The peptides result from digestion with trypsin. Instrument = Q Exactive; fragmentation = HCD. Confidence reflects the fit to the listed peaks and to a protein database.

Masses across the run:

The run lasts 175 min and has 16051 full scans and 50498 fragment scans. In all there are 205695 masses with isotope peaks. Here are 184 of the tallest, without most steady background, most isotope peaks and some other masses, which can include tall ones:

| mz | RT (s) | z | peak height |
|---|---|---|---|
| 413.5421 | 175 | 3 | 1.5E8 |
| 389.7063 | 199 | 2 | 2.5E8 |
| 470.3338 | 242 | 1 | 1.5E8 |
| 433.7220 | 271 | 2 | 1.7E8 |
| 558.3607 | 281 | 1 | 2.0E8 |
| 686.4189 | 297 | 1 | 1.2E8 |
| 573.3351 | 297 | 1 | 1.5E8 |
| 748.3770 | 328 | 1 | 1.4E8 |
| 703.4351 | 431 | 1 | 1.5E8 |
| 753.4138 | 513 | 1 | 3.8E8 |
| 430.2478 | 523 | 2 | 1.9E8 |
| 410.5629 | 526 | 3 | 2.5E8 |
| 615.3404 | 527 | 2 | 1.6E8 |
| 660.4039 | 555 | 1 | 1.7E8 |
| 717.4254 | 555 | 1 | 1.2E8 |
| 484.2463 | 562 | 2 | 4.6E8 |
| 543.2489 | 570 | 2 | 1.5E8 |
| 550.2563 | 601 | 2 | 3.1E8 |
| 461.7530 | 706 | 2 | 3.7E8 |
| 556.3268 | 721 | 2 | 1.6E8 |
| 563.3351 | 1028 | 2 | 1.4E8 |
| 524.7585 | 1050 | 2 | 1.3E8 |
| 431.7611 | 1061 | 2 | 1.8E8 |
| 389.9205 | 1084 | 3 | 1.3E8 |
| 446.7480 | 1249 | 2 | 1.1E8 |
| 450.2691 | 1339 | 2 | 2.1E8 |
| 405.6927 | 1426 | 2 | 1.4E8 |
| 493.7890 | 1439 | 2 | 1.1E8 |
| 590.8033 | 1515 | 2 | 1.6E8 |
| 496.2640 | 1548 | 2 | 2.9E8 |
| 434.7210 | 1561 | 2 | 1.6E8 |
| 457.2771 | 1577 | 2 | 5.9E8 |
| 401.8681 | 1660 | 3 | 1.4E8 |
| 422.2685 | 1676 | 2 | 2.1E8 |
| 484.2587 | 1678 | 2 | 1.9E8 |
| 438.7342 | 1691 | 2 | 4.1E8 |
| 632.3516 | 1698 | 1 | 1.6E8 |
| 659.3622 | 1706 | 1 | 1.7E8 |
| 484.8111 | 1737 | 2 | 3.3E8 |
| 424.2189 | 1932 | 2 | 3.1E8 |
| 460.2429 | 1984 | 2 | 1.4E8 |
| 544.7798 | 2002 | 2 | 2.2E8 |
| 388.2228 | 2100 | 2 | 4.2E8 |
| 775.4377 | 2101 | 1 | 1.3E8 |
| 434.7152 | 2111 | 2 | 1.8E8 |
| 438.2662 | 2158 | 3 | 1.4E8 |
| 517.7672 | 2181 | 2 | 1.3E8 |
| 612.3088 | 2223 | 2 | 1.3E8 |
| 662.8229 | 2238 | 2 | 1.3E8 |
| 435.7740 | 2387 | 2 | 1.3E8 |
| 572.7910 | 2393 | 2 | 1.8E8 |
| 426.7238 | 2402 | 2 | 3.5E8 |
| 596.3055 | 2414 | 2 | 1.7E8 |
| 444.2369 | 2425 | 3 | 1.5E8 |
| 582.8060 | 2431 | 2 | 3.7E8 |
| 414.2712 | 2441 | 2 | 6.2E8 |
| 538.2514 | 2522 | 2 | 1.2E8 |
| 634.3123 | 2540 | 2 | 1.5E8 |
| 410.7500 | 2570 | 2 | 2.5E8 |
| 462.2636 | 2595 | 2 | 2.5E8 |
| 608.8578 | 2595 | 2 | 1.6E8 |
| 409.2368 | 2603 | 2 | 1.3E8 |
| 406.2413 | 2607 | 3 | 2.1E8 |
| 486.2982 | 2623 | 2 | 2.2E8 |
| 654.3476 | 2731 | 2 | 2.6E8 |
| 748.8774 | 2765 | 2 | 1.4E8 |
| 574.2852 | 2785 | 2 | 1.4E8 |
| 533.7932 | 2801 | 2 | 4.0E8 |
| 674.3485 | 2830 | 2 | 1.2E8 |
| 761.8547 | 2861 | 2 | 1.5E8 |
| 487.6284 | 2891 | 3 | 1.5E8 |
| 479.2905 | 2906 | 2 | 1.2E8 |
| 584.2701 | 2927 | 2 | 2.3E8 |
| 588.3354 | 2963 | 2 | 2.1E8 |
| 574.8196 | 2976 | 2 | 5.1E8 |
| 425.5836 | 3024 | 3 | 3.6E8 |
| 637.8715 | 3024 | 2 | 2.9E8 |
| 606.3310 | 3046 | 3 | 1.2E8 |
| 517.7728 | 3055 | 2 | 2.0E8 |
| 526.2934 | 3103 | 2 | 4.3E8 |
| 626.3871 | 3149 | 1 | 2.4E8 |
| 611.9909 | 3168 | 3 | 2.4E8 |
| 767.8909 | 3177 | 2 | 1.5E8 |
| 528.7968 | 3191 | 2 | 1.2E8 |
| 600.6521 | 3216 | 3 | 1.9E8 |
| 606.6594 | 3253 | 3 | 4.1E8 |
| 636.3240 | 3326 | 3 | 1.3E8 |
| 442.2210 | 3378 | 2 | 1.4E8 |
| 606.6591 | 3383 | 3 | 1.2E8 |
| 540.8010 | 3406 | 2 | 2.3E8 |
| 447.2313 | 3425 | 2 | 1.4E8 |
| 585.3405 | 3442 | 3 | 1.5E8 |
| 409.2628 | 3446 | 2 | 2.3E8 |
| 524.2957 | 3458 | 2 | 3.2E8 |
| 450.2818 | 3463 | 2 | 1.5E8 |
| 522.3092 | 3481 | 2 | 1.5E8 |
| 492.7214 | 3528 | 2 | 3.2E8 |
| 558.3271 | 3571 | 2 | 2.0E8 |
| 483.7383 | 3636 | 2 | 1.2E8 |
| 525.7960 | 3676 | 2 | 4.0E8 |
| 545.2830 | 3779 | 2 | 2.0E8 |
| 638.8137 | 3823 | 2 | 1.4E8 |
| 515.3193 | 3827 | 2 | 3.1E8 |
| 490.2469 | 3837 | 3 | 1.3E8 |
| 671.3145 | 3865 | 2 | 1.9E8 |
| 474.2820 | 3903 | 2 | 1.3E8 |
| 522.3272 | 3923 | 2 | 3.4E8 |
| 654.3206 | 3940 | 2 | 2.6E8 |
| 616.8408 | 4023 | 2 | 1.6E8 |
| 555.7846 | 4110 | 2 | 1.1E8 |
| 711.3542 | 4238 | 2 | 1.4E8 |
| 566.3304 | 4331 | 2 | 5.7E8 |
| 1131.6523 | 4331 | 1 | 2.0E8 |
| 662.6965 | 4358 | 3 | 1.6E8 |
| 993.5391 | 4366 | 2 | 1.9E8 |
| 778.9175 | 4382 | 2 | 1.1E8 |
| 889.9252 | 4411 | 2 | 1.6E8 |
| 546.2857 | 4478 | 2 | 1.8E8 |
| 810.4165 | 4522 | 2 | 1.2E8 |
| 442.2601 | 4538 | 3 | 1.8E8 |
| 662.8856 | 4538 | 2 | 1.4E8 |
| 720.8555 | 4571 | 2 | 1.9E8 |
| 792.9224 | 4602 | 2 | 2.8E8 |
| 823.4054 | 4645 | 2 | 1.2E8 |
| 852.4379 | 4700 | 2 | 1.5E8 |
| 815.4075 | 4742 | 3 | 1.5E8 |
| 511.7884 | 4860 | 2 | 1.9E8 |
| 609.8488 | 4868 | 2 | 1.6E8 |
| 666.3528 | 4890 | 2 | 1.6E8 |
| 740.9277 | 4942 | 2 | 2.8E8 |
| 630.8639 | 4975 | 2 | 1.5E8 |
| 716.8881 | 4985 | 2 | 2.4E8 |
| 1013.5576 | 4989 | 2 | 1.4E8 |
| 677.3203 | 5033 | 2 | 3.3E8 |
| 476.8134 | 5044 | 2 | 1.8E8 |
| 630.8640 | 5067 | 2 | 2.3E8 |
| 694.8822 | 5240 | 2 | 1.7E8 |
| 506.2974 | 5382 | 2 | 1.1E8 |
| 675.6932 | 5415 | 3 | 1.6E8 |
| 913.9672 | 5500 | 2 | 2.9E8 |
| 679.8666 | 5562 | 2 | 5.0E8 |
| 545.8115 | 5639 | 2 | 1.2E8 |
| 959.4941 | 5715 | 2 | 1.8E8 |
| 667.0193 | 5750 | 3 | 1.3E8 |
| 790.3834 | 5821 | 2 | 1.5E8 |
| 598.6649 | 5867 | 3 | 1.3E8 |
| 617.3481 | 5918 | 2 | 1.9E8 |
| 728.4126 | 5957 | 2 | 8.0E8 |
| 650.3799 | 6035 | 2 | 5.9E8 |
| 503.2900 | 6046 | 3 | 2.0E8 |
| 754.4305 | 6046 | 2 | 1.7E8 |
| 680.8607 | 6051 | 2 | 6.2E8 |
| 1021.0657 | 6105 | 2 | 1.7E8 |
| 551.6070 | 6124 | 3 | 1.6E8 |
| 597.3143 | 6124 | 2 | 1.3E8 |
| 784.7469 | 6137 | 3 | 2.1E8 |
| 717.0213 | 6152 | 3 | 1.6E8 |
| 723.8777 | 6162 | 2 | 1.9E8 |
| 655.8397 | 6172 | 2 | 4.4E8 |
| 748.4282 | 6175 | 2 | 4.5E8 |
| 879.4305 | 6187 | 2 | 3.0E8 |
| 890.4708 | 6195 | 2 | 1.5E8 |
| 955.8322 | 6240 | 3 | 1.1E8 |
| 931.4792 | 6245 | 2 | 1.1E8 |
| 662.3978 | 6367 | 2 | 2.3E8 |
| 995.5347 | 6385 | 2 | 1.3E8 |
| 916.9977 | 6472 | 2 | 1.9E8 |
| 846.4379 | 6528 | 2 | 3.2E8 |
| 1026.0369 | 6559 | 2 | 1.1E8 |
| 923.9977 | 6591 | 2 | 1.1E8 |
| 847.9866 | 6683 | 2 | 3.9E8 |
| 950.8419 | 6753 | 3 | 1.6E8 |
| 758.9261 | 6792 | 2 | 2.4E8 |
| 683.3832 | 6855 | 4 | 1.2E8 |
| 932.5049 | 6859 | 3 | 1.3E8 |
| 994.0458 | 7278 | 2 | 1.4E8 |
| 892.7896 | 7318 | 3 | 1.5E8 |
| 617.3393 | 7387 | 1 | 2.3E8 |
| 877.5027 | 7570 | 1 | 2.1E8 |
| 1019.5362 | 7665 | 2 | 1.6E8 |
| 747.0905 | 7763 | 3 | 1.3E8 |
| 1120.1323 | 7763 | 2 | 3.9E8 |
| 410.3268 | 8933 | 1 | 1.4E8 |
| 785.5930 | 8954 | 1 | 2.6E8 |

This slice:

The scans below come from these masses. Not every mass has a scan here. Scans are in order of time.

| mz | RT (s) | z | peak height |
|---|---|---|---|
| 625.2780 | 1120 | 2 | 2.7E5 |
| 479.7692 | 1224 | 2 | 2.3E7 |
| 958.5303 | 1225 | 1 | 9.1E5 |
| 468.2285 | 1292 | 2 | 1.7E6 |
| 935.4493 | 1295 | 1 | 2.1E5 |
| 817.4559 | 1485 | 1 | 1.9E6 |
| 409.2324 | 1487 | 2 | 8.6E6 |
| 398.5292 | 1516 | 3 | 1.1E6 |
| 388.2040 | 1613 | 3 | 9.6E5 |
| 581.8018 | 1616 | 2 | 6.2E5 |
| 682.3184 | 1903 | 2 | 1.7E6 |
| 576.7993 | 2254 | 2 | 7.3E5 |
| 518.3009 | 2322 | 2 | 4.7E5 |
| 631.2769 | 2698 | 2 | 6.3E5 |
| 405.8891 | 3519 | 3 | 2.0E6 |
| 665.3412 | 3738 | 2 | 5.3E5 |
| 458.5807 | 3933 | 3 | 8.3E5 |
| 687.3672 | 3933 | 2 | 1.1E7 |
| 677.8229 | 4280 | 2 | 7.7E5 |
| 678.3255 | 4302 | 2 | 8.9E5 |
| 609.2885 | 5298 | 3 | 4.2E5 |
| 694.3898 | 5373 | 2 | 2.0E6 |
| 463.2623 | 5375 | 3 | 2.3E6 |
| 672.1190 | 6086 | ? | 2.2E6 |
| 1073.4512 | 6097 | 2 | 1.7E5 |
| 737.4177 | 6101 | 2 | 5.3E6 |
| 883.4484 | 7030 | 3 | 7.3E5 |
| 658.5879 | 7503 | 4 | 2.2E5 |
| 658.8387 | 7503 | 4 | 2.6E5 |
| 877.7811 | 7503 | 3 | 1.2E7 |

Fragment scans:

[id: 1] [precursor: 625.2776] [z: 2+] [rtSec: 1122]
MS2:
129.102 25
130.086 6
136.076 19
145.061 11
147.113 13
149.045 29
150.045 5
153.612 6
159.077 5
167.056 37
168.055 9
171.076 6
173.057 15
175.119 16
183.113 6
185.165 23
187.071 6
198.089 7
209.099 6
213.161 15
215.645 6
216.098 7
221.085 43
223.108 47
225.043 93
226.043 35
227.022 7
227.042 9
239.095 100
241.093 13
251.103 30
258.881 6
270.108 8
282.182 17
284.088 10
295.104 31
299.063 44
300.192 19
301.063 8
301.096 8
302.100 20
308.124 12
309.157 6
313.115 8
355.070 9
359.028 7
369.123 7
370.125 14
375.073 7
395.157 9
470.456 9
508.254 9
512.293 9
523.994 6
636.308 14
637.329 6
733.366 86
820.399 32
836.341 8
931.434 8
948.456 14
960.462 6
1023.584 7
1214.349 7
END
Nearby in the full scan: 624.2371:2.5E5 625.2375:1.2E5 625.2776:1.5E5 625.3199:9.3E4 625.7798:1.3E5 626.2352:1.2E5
Annotation:
| m/z | ion |
|---|---|
| 175.119 | y1 +R |
| 508.254 | y4 +TMT |
| 636.308 | y6 +GA |
| 733.366 | y7 +P |
| 820.399 | y8 +S |
| 948.456 | y9 +Q |
| 173.057 | b2 +DG |
| 302.100 | b3 +E |
| 931.434 | y9-NH3 |
| 284.088 | b3-H2O |
| 145.061 | a2 |
Likeliest peptide: DGEQSPGATMTR
P(correct): 0.99

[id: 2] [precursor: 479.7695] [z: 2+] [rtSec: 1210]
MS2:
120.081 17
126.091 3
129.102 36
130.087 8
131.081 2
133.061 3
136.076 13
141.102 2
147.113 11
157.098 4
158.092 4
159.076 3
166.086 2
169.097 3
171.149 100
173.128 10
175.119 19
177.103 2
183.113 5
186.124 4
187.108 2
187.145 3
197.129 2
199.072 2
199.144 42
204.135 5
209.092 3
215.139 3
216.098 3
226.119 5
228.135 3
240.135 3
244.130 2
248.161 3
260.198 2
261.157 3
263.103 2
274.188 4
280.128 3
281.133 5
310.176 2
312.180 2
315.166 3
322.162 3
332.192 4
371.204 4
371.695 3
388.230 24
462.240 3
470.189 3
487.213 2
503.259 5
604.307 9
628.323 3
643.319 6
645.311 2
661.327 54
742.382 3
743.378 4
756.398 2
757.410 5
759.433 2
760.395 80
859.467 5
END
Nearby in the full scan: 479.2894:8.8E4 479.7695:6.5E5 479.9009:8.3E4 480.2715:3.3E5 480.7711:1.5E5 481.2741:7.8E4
Annotation:
| m/z | ion |
|---|---|
| 175.119 | y1 +R |
| 274.188 | y2 +V |
| 388.230 | y3 +N |
| 503.259 | y4 +D |
| 604.307 | y5 +T |
| 661.327 | y6 +G |
| 760.395 | y7 +V |
| 859.467 | y8 +V |
| 199.144 | b2 +VV |
| 158.092 | y1-NH3 |
| 371.204 | y3-NH3 |
| 643.319 | y6-H2O |
| 322.162 | y6-H2O²⁺ |
| 742.382 | y7-H2O |
| 743.378 | y7-NH3 |
| 371.695 | y7-H2O²⁺ |
| 171.149 | a2 |
| 129.102 | internal VG-CO |
| 131.081 | internal GT-CO |
| 157.098 | internal VG |
| 159.076 | internal GT |
Likeliest peptide: VVVGTDNVR
P(correct): 0.99

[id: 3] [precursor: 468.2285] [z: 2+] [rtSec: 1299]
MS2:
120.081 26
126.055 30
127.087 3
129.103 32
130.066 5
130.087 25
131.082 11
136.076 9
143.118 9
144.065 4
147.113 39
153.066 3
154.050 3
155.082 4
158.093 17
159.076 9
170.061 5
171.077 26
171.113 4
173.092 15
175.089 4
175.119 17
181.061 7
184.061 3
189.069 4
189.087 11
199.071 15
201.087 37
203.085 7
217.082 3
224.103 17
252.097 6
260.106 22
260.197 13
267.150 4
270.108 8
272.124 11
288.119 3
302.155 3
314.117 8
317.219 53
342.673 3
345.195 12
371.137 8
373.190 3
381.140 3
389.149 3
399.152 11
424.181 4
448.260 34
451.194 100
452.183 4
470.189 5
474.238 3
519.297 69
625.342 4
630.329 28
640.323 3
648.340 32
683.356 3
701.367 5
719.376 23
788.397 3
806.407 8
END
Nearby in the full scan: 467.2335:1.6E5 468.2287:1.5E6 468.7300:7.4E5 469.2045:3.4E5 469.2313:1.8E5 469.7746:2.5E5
Annotation:
| m/z | ion |
|---|---|
| 147.113 | y1 +K |
| 260.197 | y2 +L |
| 317.219 | y3 +G |
| 448.260 | y4 +M |
| 519.297 | y5 +A |
| 648.340 | y6 +E |
| 719.376 | y7 +A |
| 806.407 | y8 +S |
| 217.082 | b2 +ES |
| 288.119 | b3 +A |
| 129.103 | y1-H2O |
| 130.087 | y1-NH3 |
| 630.329 | y6-H2O |
| 701.367 | y7-H2O |
| 788.397 | y8-H2O |
| 199.071 | b2-H2O |
| 270.108 | b3-H2O |
| 399.152 | b4-H2O |
| 470.189 | b5-H2O |
| 189.087 | a2 |
| 131.082 | internal SA-CO |
| 143.118 | internal GL-CO |
| 159.076 | internal SA |
| 171.113 | internal GL |
| 173.092 | internal AE-CO |
| 175.089 | internal AM-CO |
| 189.069 | internal MG |
| 201.087 | internal AE |
| 203.085 | internal AM |
| 260.106 | internal AMG |
| 272.124 | internal AEA |
| 302.155 | internal MGL |
| 373.190 | internal AMGL |
| 389.149 | internal EAMG |
Likeliest peptide: ESAEAMGLK
P(correct): 0.99

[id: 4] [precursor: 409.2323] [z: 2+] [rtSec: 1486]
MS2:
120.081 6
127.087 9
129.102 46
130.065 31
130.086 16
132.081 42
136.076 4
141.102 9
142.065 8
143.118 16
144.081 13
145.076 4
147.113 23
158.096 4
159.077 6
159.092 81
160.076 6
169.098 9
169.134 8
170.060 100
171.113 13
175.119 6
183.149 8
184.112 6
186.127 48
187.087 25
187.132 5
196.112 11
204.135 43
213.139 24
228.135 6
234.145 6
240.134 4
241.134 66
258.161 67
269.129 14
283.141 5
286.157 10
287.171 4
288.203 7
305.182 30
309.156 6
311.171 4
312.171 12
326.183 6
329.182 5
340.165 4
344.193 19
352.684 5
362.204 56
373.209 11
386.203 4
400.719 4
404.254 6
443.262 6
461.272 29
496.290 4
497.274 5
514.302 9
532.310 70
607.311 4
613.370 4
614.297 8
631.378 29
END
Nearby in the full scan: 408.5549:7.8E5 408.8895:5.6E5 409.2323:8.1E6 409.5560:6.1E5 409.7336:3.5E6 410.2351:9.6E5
Annotation:
| m/z | ion |
|---|---|
| 147.113 | y1 +K |
| 204.135 | y2 +G |
| 305.182 | y3 +T |
| 362.204 | y4 +G |
| 461.272 | y5 +V |
| 532.310 | y6 +A |
| 631.378 | y7 +V |
| 286.157 | b2 +WV |
| 129.102 | y1-H2O |
| 130.086 | y1-NH3 |
| 287.171 | y3-H2O |
| 344.193 | y4-H2O |
| 443.262 | y5-H2O |
| 514.302 | y6-H2O |
| 613.370 | y7-H2O |
| 258.161 | a2 |
| 400.719 | precursor-NH3²⁺ |
| 143.118 | internal VA-CO |
| 159.077 | internal GT |
| 171.113 | internal VA |
| 228.135 | internal AVG |
| 329.182 | internal AVGT |
| 159.092 | imm W |
Likeliest peptide: WVAVGTGK
P(correct): 0.99

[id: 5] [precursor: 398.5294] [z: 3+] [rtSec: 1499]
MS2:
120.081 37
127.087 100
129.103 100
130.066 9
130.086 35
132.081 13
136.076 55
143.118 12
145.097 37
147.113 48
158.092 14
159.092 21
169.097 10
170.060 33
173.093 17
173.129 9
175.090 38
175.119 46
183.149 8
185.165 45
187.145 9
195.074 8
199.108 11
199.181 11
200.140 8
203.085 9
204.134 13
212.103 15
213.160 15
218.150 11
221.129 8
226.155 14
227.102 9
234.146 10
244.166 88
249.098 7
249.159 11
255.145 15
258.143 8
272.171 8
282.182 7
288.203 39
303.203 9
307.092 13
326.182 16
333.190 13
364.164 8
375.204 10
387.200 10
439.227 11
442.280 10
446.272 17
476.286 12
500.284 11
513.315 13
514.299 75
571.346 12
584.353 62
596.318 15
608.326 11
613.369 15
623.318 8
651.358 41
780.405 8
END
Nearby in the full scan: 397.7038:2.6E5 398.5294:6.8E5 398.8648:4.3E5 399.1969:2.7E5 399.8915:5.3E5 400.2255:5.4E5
Annotation: no ion series assigned
Likeliest peptide: not identified

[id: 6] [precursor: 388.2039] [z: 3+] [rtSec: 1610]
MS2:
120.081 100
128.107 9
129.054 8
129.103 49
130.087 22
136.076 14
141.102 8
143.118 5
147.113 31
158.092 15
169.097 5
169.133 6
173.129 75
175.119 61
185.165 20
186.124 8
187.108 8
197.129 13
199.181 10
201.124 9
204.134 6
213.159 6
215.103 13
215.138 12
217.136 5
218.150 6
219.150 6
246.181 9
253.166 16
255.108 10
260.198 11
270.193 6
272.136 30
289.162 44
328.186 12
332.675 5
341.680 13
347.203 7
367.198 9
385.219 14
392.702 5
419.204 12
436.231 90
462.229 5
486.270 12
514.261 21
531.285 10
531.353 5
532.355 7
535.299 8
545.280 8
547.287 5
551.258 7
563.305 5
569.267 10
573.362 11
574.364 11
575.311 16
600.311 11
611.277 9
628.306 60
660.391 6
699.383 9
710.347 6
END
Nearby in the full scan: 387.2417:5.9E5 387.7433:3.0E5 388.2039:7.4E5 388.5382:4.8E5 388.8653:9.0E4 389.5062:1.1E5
Annotation:
| m/z | ion |
|---|---|
| 175.119 | y1 +R |
| 289.162 | y2 +N |
| 436.231 | y3 +F |
| 535.299 | y4 +V |
| 270.193 | b2 +IR |
| 385.219 | b3 +D |
| 514.261 | b4 +E |
| 628.306 | b5 +N |
| 158.092 | y1-NH3 |
| 272.136 | y2-NH3 |
| 419.204 | y3-NH3 |
| 253.166 | b2-NH3 |
| 611.277 | b5-NH3 |
| 710.347 | b6-NH3 |
| 486.270 | a4 |
| 600.311 | a5 |
| 120.081 | imm F |
Likeliest peptide: IRDENVFNR
P(correct): 0.99

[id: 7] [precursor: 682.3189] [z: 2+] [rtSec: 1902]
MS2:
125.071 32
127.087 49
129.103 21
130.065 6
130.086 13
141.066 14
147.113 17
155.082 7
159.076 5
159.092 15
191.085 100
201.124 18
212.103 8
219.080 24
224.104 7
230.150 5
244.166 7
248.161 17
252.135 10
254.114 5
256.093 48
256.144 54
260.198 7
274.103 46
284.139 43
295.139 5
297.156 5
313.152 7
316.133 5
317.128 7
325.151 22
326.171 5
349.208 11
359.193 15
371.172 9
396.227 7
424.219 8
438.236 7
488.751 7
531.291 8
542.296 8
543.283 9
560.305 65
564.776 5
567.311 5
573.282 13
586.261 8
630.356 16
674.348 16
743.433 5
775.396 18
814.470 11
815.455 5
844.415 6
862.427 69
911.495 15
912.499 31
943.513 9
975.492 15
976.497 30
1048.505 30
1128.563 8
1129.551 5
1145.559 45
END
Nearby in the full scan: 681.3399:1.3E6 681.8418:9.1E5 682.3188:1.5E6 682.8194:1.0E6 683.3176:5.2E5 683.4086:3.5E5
Annotation:
| m/z | ion |
|---|---|
| 147.113 | y1 +K |
| 248.161 | y2 +T |
| 349.208 | y3 +T |
| 560.305 | y5 +PN |
| 674.348 | y6 +N |
| 775.396 | y7 +T |
| 862.427 | y8 +S |
| 1048.505 | y9 +W |
| 1145.559 | y10 +P |
| 573.282 | y10²⁺ |
| 219.080 | b2 +M(ox)A |
| 316.133 | b3 +P |
| 129.103 | y1-H2O |
| 130.086 | y1-NH3 |
| 230.150 | y2-H2O |
| 542.296 | y5-H2O |
| 543.283 | y5-NH3 |
| 844.415 | y8-H2O |
| 155.082 | b2-CH4SO |
| 252.135 | b3-CH4SO |
| 191.085 | a2 |
| 212.103 | internal NP |
| 256.144 | internal PW-CO |
| 284.139 | internal PW |
| 295.139 | internal TNP-H2O |
| 313.152 | internal TNP |
| 371.172 | internal PWS |
| 586.261 | internal PWSTN |
| 159.092 | imm W |
Likeliest peptide: M(ox)APWSTNPNTTK
P(correct): 0.99

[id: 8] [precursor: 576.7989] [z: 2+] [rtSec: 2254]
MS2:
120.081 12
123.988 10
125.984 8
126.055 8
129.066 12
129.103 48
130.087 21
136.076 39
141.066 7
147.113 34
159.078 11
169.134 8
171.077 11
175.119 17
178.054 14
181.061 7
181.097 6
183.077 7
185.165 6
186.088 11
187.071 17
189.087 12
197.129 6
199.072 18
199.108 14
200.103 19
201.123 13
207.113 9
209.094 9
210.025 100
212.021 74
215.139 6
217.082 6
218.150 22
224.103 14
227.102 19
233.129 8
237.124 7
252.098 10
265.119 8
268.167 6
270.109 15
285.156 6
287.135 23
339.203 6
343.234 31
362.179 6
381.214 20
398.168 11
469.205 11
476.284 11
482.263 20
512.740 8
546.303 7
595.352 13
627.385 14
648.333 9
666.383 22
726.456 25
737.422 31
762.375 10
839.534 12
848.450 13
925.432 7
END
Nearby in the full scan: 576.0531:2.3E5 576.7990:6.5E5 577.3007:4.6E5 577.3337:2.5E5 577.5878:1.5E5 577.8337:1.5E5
Annotation:
| m/z | ion |
|---|---|
| 147.113 | y1 +K |
| 218.150 | y2 +A |
| 381.214 | y3 +Y |
| 482.263 | y4 +T |
| 595.352 | y5 +L |
| 666.383 | y6 +A |
| 737.422 | y7 +A |
| 217.082 | b2 +ES |
| 129.103 | y1-H2O |
| 130.087 | y1-NH3 |
| 201.123 | y2-NH3 |
| 848.450 | y8-NH3 |
| 199.072 | b2-H2O |
| 270.109 | b3-H2O |
| 398.168 | b4-H2O |
| 469.205 | b5-H2O |
| 189.087 | a2 |
| 287.135 | internal SAQ |
| 136.076 | imm Y |
Likeliest peptide: ESAQAALTYAK
P(correct): 0.99

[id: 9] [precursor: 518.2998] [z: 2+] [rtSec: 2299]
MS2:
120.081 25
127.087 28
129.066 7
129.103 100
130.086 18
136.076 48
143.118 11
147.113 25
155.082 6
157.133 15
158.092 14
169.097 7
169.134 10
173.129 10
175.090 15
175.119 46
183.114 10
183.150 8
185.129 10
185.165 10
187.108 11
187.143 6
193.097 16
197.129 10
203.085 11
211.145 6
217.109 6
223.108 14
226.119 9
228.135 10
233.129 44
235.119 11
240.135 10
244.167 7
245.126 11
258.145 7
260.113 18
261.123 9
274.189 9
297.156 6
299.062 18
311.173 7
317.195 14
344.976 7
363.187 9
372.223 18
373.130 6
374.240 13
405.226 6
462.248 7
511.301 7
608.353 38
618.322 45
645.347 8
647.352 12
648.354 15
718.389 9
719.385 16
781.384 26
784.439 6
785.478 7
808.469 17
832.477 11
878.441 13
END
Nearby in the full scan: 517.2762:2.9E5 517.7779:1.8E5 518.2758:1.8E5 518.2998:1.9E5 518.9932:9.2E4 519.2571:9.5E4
Annotation:
| m/z | ion |
|---|---|
| 147.113 | y1 +K |
| 374.240 | y4 +GLG |
| 511.301 | y5 +H |
| 608.353 | y6 +P |
| 808.469 | y8 +SL |
| 129.066 | b2 +GA |
| 228.135 | b3 +V |
| 719.385 | b8 |
| 832.477 | b9 +L |
| 129.103 | y1-H2O |
| 130.086 | y1-NH3 |
| 187.108 | y2-NH3 |
| 297.156 | b4-H2O |
Likeliest peptide: GAVSLPHGLGK
P(correct): 0.99

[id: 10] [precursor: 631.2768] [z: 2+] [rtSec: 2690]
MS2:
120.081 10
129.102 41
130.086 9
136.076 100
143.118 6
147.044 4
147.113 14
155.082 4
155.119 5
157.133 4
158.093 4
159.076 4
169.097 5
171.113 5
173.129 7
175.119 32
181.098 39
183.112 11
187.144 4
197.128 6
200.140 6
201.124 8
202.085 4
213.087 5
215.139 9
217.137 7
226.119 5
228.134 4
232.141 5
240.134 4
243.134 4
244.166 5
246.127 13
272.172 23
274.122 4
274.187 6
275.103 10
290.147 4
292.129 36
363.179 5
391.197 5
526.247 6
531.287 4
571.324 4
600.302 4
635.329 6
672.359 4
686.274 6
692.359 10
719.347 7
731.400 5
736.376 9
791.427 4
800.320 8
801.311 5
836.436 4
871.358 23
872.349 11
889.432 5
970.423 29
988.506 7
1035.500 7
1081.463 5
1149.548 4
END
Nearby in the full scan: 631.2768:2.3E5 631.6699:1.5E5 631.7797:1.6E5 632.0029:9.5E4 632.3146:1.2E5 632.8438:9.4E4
Annotation:
| m/z | ion |
|---|---|
| 175.119 | y1 +R |
| 232.141 | y2 +G |
| 363.179 | y3 +M |
| 526.247 | y4 +Y |
| 686.274 | y5 +C(cam) |
| 800.320 | y6 +N |
| 871.358 | y7 +A |
| 970.423 | y8 +V |
| 292.129 | b2 +YQ |
| 391.197 | b3 +V |
| 158.093 | y1-NH3 |
| 1081.463 | y9-NH3 |
| 274.122 | b2-H2O |
| 275.103 | b2-NH3 |
| 143.118 | internal VA-CO |
| 171.113 | internal VA |
| 200.140 | internal QV-CO |
| 228.134 | internal QV |
| 136.076 | imm Y |
Likeliest peptide: YQVANC(cam)YMGR
P(correct): 0.99

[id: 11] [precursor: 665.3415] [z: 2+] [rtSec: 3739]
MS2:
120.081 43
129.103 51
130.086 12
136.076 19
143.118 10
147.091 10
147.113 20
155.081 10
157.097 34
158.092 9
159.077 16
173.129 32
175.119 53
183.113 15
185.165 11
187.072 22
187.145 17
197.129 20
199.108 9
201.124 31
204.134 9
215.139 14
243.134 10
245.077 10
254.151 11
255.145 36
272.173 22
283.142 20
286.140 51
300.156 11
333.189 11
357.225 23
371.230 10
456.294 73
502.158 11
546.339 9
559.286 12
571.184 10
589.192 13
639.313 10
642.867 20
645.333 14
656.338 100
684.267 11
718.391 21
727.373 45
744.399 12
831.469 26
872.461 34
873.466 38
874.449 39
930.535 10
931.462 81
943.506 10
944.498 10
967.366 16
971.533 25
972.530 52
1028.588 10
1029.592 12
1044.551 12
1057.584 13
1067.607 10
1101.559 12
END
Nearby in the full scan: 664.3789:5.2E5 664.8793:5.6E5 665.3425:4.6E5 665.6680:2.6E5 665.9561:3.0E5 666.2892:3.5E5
Annotation:
| m/z | ion |
|---|---|
| 175.119 | y1 +R |
| 333.189 | y3 +AS |
| 559.286 | y5 +PE |
| 656.338 | y6 +P |
| 727.373 | y7 +A |
| 874.449 | y8 +F |
| 931.462 | y9 +G |
| 1044.551 | y10 +I |
| 157.097 | b2 +VG |
| 286.140 | b3 +E |
| 158.092 | y1-NH3 |
| 639.313 | y6-NH3 |
| 129.103 | a2 |
| 300.156 | internal GEI |
| 120.081 | imm F |
Likeliest peptide: VGEIGFAPPEASR
P(correct): 0.99

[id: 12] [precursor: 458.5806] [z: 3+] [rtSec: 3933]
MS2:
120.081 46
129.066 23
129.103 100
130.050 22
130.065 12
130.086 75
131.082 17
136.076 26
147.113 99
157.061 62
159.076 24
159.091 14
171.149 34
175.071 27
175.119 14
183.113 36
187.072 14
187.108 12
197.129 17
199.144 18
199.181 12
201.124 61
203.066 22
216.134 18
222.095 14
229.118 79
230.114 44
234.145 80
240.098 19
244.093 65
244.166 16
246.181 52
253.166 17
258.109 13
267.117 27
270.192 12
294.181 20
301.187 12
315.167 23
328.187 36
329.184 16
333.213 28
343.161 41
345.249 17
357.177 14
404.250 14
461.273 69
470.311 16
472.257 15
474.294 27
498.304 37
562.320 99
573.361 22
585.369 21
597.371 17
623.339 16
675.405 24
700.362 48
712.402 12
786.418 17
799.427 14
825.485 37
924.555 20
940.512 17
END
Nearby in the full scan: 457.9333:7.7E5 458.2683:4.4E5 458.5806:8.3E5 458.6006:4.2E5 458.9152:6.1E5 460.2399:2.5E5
Annotation:
| m/z | ion |
|---|---|
| 147.113 | y1 +K |
| 234.145 | y2 +S |
| 333.213 | y3 +V |
| 404.250 | y4 +A |
| 461.273 | y5 +G |
| 562.320 | y6 +T |
| 675.405 | y7 +I |
| 244.093 | b3 +GGE |
| 343.161 | b4 +V |
| 129.103 | y1-H2O |
| 130.086 | y1-NH3 |
| 216.134 | y2-H2O |
| 315.167 | a4 |
| 230.114 | internal TGA |
| 328.187 | internal EVV |
| 329.184 | internal TGAV |
| 357.177 | internal VEQ |
Likeliest peptide: GGEVVEQITGAVSK
P(correct): 0.99

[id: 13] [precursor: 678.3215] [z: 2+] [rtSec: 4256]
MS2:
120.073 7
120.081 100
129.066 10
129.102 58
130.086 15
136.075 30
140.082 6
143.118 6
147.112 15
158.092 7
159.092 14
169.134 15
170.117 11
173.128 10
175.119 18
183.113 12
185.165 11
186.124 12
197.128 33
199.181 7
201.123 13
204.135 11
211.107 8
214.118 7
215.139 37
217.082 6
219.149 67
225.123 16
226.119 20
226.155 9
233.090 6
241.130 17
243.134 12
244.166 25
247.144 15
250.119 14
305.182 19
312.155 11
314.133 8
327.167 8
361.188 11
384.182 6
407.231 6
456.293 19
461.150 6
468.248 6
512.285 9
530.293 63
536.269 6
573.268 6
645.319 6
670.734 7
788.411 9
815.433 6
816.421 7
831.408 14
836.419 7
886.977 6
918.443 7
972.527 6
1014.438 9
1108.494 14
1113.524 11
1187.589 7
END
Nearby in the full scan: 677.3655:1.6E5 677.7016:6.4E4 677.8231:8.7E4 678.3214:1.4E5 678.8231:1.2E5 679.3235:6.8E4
Annotation:
| m/z | ion |
|---|---|
| 147.112 | y1 +K |
| 204.135 | y2 +G |
| 305.182 | y3 +T |
| 530.293 | y5 +PQ |
| 645.319 | y6 +D |
| 831.408 | y7 +W |
| 1108.494 | y9 +NY |
| 247.144 | b2 +FV |
| 361.188 | b3 +N |
| 129.102 | y1-H2O |
| 130.086 | y1-NH3 |
| 186.124 | y2-H2O |
| 512.285 | y5-H2O |
| 219.149 | a2 |
| 214.118 | internal VN |
| 226.119 | internal PQ |
| 327.167 | internal PQT |
| 120.081 | imm F |
| 136.075 | imm Y |
| 159.092 | imm W |
Likeliest peptide: FVNYWDPQTGK isolated at M+1
P(correct): 0.90

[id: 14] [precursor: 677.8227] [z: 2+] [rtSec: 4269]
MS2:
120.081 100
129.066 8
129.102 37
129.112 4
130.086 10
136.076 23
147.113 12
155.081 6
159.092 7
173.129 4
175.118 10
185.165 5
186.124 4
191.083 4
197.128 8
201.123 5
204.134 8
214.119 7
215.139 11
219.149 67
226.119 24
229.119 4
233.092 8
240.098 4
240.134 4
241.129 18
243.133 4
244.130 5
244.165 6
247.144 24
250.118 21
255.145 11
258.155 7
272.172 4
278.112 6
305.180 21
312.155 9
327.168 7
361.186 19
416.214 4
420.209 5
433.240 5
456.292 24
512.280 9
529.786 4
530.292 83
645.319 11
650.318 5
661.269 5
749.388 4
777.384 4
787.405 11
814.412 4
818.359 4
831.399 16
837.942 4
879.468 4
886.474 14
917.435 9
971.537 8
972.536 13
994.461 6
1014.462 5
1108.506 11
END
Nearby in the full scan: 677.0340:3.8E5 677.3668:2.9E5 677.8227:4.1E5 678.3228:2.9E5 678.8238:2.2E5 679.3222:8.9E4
Annotation:
| m/z | ion |
|---|---|
| 147.113 | y1 +K |
| 204.134 | y2 +G |
| 305.180 | y3 +T |
| 433.240 | y4 +Q |
| 530.292 | y5 +P |
| 645.319 | y6 +D |
| 831.399 | y7 +W |
| 994.461 | y8 +Y |
| 1108.506 | y9 +N |
| 247.144 | b2 +FV |
| 361.186 | b3 +N |
| 129.102 | y1-H2O |
| 130.086 | y1-NH3 |
| 186.124 | y2-H2O |
| 416.214 | y4-NH3 |
| 512.280 | y5-H2O |
| 219.149 | a2 |
| 214.119 | internal VN |
| 226.119 | internal PQ |
| 250.118 | internal NY-CO |
| 278.112 | internal NY |
| 327.168 | internal PQT |
| 120.081 | imm F |
| 136.076 | imm Y |
| 159.092 | imm W |
Likeliest peptide: FVNYWDPQTGK
P(correct): 0.99

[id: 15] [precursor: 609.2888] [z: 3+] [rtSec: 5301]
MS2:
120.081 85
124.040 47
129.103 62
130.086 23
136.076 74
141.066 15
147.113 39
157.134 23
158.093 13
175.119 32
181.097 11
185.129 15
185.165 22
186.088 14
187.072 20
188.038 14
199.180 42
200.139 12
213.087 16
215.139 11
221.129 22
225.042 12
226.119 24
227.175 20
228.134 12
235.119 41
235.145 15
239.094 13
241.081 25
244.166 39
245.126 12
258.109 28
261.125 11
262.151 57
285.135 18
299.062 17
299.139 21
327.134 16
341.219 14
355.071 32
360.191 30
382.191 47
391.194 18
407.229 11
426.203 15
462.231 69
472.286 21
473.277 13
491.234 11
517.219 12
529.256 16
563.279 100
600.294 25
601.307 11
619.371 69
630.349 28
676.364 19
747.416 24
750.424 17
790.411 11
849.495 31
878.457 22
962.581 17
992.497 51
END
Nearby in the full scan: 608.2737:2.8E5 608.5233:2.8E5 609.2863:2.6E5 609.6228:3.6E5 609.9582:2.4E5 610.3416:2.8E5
Annotation:
| m/z | ion |
|---|---|
| 175.119 | y1 +R |
| 262.151 | y2 +S |
| 391.194 | y3 +E |
| 462.231 | y4 +A |
| 563.279 | y5 +T |
| 676.364 | y6 +L |
| 790.411 | y7 +N |
| 382.191 | b3 +MIH |
| 529.256 | b4 +F |
| 600.294 | b5 +A |
| 158.093 | y1-NH3 |
| 245.126 | y2-NH3 |
| 120.081 | imm F |
Likeliest peptide: MIHFAFDSSNLTAESR
P(correct): 0.99

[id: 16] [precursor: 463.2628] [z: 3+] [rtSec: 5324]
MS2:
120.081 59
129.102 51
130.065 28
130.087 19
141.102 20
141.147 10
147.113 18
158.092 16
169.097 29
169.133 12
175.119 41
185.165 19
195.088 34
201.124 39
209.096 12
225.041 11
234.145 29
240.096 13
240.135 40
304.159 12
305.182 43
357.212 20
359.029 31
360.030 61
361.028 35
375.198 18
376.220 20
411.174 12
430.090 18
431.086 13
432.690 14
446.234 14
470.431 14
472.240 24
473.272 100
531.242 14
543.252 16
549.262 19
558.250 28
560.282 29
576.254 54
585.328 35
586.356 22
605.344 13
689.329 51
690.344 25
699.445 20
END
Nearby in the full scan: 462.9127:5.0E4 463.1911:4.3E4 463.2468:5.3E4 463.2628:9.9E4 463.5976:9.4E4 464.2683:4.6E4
Annotation:
| m/z | ion |
|---|---|
| 147.113 | y1 +K |
| 234.145 | y2 +S |
| 305.182 | y3 +A |
| 376.220 | y4 +A |
| 473.272 | y5 +P |
| 586.356 | y6 +I |
| 699.445 | y7 +I |
| 195.088 | b2 +HG |
| 576.254 | b5 +FSF |
| 129.102 | y1-H2O |
| 130.087 | y1-NH3 |
| 411.174 | b4-H2O |
| 558.250 | b5-H2O |
| 240.135 | internal PAA |
| 120.081 | imm F |
Likeliest peptide: HGFSFIIIPAASK
P(correct): 0.99

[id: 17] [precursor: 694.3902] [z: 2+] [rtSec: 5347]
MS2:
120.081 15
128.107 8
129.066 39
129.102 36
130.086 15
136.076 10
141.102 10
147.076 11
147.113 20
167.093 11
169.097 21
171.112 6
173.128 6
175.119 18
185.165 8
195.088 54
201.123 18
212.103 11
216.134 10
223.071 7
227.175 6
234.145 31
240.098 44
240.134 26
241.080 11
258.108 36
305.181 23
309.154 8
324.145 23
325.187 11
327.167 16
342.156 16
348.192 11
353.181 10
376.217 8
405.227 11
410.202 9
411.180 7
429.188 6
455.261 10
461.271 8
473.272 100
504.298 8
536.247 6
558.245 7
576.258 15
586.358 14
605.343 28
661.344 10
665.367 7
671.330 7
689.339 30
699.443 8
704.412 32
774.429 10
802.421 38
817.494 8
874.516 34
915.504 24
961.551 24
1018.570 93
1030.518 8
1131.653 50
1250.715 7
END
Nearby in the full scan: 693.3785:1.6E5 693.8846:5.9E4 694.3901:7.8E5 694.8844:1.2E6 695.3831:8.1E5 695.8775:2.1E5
The same neutral mass as scan 16, at another charge and at about the same time. The peaks in common include scan 16's b5, y1, y2, y3, y4, y5, y6 and y7.
Annotation:
| m/z | ion |
|---|---|
| 147.113 | y1 +K |
| 234.145 | y2 +S |
| 305.181 | y3 +A |
| 376.217 | y4 +A |
| 473.272 | y5 +P |
| 586.358 | y6 +I |
| 699.443 | y7 +I |
| 1250.715 | y12 |
| 195.088 | b2 +HG |
| 342.156 | b3 +F |
| 429.188 | b4 +S |
| 576.258 | b5 +F |
| 689.339 | b6 +I |
| 802.421 | b7 +I |
| 915.504 | b8 +I |
| 129.102 | y1-H2O |
| 130.086 | y1-NH3 |
| 216.134 | y2-H2O |
| 455.261 | y5-H2O |
| 324.145 | b3-H2O |
| 411.180 | b4-H2O |
| 558.245 | b5-H2O |
| 671.330 | b6-H2O |
| 167.093 | a2 |
| 661.344 | a6 |
| 774.429 | a7 |
| 141.102 | internal PA-CO |
| 169.097 | internal PA |
| 227.175 | internal II |
| 240.134 | internal PAA |
| 327.167 | internal PAAS |
| 348.192 | internal SFI |
| 120.081 | imm F |
Likeliest peptide: HGFSFIIIPAASK
P(correct): 0.99
Probable second peptide in the scan: EQIGSGLVTVMVR (2+, m/z 694.88): y1 175.119, b2 258.108, y3 405.227, y4 504.298, y5 605.343, y6 704.412, y7 817.494, y8 874.516, y9 961.551, y10 1018.570, y11 1131.653

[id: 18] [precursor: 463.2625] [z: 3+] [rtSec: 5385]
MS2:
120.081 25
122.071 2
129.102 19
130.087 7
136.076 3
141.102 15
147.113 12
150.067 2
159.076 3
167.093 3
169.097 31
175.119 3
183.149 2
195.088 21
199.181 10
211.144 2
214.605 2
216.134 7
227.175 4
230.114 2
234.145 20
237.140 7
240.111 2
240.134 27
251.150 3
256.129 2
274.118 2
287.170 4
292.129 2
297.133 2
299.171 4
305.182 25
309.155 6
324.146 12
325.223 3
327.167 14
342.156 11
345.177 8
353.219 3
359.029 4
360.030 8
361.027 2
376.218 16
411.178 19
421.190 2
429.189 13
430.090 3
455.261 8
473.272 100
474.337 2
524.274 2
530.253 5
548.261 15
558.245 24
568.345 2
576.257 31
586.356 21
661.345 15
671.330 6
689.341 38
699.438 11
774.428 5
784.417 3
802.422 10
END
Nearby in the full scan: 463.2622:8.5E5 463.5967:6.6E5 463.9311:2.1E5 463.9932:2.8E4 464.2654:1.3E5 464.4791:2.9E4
Same neutral mass as scan 17, at another charge. Shared peaks include scan 17's b7, y1, y2, y3, y4, y5, y6 and y7.
Annotation:
| m/z | ion |
|---|---|
| 147.113 | y1 +K |
| 234.145 | y2 +S |
| 305.182 | y3 +A |
| 376.218 | y4 +A |
| 473.272 | y5 +P |
| 237.140 | y5²⁺ |
| 586.356 | y6 +I |
| 699.438 | y7 +I |
| 195.088 | b2 +HG |
| 342.156 | b3 +F |
| 429.189 | b4 +S |
| 576.257 | b5 +F |
| 689.341 | b6 +I |
| 345.177 | b6²⁺ |
| 802.422 | b7 +I |
| 129.102 | y1-H2O |
| 130.087 | y1-NH3 |
| 216.134 | y2-H2O |
| 287.170 | y3-H2O |
| 455.261 | y5-H2O |
| 568.345 | y6-H2O |
| 324.146 | b3-H2O |
| 411.178 | b4-H2O |
| 558.245 | b5-H2O |
| 671.330 | b6-H2O |
| 784.417 | b7-H2O |
| 167.093 | a2 |
| 548.261 | a5 |
| 661.345 | a6 |
| 774.428 | a7 |
| 141.102 | internal PA-CO |
| 159.076 | internal AS |
| 169.097 | internal PA |
| 183.149 | internal IP-CO |
| 199.181 | internal II-CO |
| 211.144 | internal IP |
| 227.175 | internal II |
| 230.114 | internal AAS |
| 240.134 | internal PAA |
| 274.118 | internal GFS-H2O |
| 292.129 | internal GFS |
| 327.167 | internal PAAS |
| 353.219 | internal IPAA |
| 120.081 | imm F |
Likeliest peptide: HGFSFIIIPAASK
P(correct): 0.99

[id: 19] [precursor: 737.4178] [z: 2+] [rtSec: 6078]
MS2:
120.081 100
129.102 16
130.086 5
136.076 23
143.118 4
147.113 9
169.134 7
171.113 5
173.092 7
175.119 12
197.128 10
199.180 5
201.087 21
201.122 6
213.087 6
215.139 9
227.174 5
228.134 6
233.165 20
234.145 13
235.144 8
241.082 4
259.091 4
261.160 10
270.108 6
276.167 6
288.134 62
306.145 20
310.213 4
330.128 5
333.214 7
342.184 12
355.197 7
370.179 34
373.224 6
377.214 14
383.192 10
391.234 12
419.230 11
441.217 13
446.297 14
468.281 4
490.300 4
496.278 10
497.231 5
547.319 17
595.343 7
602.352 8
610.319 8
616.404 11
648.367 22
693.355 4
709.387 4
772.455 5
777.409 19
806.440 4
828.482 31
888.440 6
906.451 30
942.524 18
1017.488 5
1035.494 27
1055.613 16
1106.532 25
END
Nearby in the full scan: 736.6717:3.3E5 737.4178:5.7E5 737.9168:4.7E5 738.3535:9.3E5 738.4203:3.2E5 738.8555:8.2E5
Annotation: no ion series assigned
Likeliest peptide: unidentified

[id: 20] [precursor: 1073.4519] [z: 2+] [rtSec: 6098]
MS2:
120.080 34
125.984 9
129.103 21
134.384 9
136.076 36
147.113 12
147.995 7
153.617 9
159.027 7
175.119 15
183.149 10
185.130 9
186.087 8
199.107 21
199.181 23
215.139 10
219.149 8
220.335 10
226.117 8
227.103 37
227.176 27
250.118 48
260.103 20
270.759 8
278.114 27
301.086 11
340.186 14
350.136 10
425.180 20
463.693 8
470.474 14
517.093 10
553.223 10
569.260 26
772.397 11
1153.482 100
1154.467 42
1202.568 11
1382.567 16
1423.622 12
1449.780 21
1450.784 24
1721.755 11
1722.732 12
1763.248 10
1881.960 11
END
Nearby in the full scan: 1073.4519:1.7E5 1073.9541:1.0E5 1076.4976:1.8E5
Annotation:
| m/z | ion |
|---|---|
| 175.119 | y1 +R |
| 553.223 | y4 +SMC(cam) |
| 1153.482 | y9 |
| 1382.567 | y11 +ND |
| 1721.755 | y14 +PEI |
| 278.114 | b2 +NY |
| 425.180 | b3 +F |
| 260.103 | b2-H2O |
| 250.118 | a2 |
| 199.107 | internal PE-CO |
| 215.139 | internal LT |
| 227.103 | internal PE |
| 340.186 | internal PEI |
| 569.260 | internal PEIND |
| 120.080 | imm F |
| 136.076 | imm Y |
Likeliest peptide: NYFPEINDPELTC(cam)SMC(cam)R
P(correct): 0.75

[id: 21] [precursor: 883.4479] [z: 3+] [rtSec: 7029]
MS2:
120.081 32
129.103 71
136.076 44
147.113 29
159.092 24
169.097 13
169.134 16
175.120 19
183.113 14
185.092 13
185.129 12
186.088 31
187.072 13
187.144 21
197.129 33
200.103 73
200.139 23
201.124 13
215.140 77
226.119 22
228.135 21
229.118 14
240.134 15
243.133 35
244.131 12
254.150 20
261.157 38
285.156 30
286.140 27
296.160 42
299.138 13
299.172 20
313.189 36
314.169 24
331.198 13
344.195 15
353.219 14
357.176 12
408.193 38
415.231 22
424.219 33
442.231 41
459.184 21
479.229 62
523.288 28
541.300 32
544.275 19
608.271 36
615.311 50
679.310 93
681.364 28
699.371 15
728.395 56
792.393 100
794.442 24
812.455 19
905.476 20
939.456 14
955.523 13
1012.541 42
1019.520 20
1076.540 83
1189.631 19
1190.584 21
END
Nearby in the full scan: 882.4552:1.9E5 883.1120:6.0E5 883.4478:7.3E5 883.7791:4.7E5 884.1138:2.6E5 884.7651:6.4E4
Annotation:
| m/z | ion |
|---|---|
| 147.113 | y1 +K |
| 261.157 | y2 +N |
| 408.193 | y3 +M(ox) |
| 479.229 | y4 +A |
| 608.271 | y5 +E |
| 679.310 | y6 +A |
| 792.393 | y7 +I |
| 905.476 | y8 +I |
| 1019.520 | y9 +N |
| 1076.540 | y10 +G |
| 1189.631 | y11 +I |
| 681.364 | y13²⁺ +AT |
| 243.133 | b2 +EI |
| 314.169 | b3 +A |
| 442.231 | b4 +Q |
| 541.300 | b5 +V |
| 699.371 | b7 +GT |
| 812.455 | b8 +I |
| 129.103 | y1-H2O |
| 244.131 | y2-NH3 |
| 344.195 | y3-CH4SO |
| 415.231 | y4-CH4SO |
| 544.275 | y5-CH4SO |
| 615.311 | y6-CH4SO |
| 728.395 | y7-CH4SO |
| 955.523 | y9-CH4SO |
| 1012.541 | y10-CH4SO |
| 296.160 | b3-H2O |
| 424.219 | b4-H2O |
| 523.288 | b5-H2O |
| 794.442 | b8-H2O |
| 215.140 | a2 |
| 183.113 | internal IS-H2O |
| 185.129 | internal IA |
| 186.088 | internal AN |
| 187.072 | internal DA |
| 200.103 | internal AQ |
| 200.139 | internal QV-CO |
| 201.124 | internal IS |
| 228.135 | internal QV |
| 285.156 | internal QVG |
| 299.172 | internal AQV |
| 313.189 | internal IAQ |
Likeliest peptide: EIAQVGTISANSDATIGNIIAEAM(ox)NK isolated at M+1
P(correct): 0.98

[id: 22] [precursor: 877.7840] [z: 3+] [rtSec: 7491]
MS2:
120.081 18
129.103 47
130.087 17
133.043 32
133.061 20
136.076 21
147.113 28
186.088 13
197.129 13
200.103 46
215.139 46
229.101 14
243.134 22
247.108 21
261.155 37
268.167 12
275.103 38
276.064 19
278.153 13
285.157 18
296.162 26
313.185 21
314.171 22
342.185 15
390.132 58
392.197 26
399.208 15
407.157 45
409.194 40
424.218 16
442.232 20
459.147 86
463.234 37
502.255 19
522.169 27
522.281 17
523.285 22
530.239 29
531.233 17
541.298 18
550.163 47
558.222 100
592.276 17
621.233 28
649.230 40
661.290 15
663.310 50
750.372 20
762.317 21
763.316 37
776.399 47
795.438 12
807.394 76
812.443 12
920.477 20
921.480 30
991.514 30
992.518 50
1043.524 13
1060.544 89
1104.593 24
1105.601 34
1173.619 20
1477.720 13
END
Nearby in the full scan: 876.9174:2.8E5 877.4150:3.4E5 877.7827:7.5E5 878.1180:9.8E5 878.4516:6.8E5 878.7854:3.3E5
Annotation:
| m/z | ion |
|---|---|
| 147.113 | y1 +K |
| 261.155 | y2 +N |
| 392.197 | y3 +M |
| 463.234 | y4 +A |
| 592.276 | y5 +E |
| 663.310 | y6 +A |
| 776.399 | y7 +I |
| 1060.544 | y10 +GNI |
| 1173.619 | y11 +I |
| 243.134 | b2 +EI |
| 314.171 | b3 +A |
| 442.232 | b4 +Q |
| 541.298 | b5 +V |
| 812.443 | b8 +GTI |
| 129.103 | y1-H2O |
| 130.087 | y1-NH3 |
| 1043.524 | y10-NH3 |
| 296.162 | b3-H2O |
| 424.218 | b4-H2O |
| 523.285 | b5-H2O |
| 215.139 | a2 |
| 285.157 | internal QVG |
| 313.185 | internal IAQ |
Likeliest peptide: EIAQVGTISANSDATIGNIIAEAMNK
P(correct): 0.99

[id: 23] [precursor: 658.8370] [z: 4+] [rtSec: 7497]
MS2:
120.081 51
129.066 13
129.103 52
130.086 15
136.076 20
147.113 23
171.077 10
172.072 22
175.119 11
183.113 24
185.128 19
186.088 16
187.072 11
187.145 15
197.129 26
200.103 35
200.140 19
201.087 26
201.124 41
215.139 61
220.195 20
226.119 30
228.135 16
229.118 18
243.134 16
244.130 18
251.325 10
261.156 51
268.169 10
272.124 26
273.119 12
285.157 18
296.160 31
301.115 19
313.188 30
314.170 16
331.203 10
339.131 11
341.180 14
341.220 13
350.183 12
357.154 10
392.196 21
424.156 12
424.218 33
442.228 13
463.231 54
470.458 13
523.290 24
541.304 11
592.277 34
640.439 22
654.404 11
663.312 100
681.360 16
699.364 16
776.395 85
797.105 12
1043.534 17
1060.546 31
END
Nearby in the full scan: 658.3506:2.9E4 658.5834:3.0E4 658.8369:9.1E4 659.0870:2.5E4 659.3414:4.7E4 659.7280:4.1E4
Annotation:
| m/z | ion |
|---|---|
| 147.113 | y1 +K |
| 261.156 | y2 +N |
| 392.196 | y3 +M |
| 463.231 | y4 +A |
| 592.277 | y5 +E |
| 663.312 | y6 +A |
| 776.395 | y7 +I |
| 1060.546 | y10 +GNI |
| 243.134 | b2 +EI |
| 314.170 | b3 +A |
| 442.228 | b4 +Q |
| 541.304 | b5 +V |
| 699.364 | b7 +GT |
| 129.103 | y1-H2O |
| 130.086 | y1-NH3 |
| 244.130 | y2-NH3 |
| 296.160 | b3-H2O |
| 424.218 | b4-H2O |
| 523.290 | b5-H2O |
| 681.360 | b7-H2O |
| 215.139 | a2 |
| 172.072 | internal GN |
| 183.113 | internal IS-H2O |
| 185.128 | internal IA |
| 186.088 | internal AN |
| 187.072 | internal DA |
| 200.103 | internal AQ |
| 200.140 | internal QV-CO |
| 201.087 | internal AE |
| 201.124 | internal IS |
| 228.135 | internal QV |
| 272.124 | internal AEA |
| 273.119 | internal SAN |
| 285.157 | internal QVG |
| 313.188 | internal IAQ |
| 341.220 | internal NII |
Likeliest peptide: EIAQVGTISANSDATIGNIIAEAMNK isolated at M+1
P(correct): 0.90
Alternative assignments: EIAQVGTISAN(deam)SDATIGNIIAEAMNK (confidence 0.05)
The 1 Da shift has two readings: isotope or deamidation.

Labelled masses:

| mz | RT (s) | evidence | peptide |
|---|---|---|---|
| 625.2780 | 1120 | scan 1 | DGEQSPGATMTR |
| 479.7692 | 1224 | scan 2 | VVVGTDNVR |
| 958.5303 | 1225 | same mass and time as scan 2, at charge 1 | VVVGTDNVR |
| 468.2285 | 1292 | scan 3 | ESAEAMGLK |
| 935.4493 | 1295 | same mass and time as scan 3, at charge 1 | ESAEAMGLK |
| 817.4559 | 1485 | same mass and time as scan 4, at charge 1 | WVAVGTGK |
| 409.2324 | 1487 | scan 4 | WVAVGTGK |
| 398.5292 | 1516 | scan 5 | unlabelled |
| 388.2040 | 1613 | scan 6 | IRDENVFNR |
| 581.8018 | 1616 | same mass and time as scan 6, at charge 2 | IRDENVFNR |
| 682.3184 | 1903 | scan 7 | M(ox)APWSTNPNTTK |
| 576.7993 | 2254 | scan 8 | ESAQAALTYAK |
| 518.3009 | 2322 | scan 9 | GAVSLPHGLGK |
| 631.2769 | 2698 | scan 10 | YQVANC(cam)YMGR |
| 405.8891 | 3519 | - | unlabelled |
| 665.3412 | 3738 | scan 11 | VGEIGFAPPEASR |
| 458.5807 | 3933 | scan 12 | GGEVVEQITGAVSK |
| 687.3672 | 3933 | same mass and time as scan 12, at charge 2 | GGEVVEQITGAVSK |
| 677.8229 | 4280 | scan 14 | FVNYWDPQTGK |
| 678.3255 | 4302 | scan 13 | FVNYWDPQTGK isolated at M+1 |
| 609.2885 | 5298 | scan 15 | MIHFAFDSSNLTAESR |
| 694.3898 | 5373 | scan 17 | HGFSFIIIPAASK |
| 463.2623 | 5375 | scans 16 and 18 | HGFSFIIIPAASK |
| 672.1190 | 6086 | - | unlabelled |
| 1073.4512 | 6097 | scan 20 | NYFPEINDPELTC(cam)SMC(cam)R (uncertain) |
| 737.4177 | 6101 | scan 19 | unlabelled |
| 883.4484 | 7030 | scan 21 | EIAQVGTISANSDATIGNIIAEAM(ox)NK isolated at M+1 |
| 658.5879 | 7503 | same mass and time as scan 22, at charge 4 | EIAQVGTISANSDATIGNIIAEAMNK |
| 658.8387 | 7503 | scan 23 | EIAQVGTISANSDATIGNIIAEAMNK isolated at M+1 |
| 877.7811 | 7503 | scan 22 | EIAQVGTISANSDATIGNIIAEAMNK |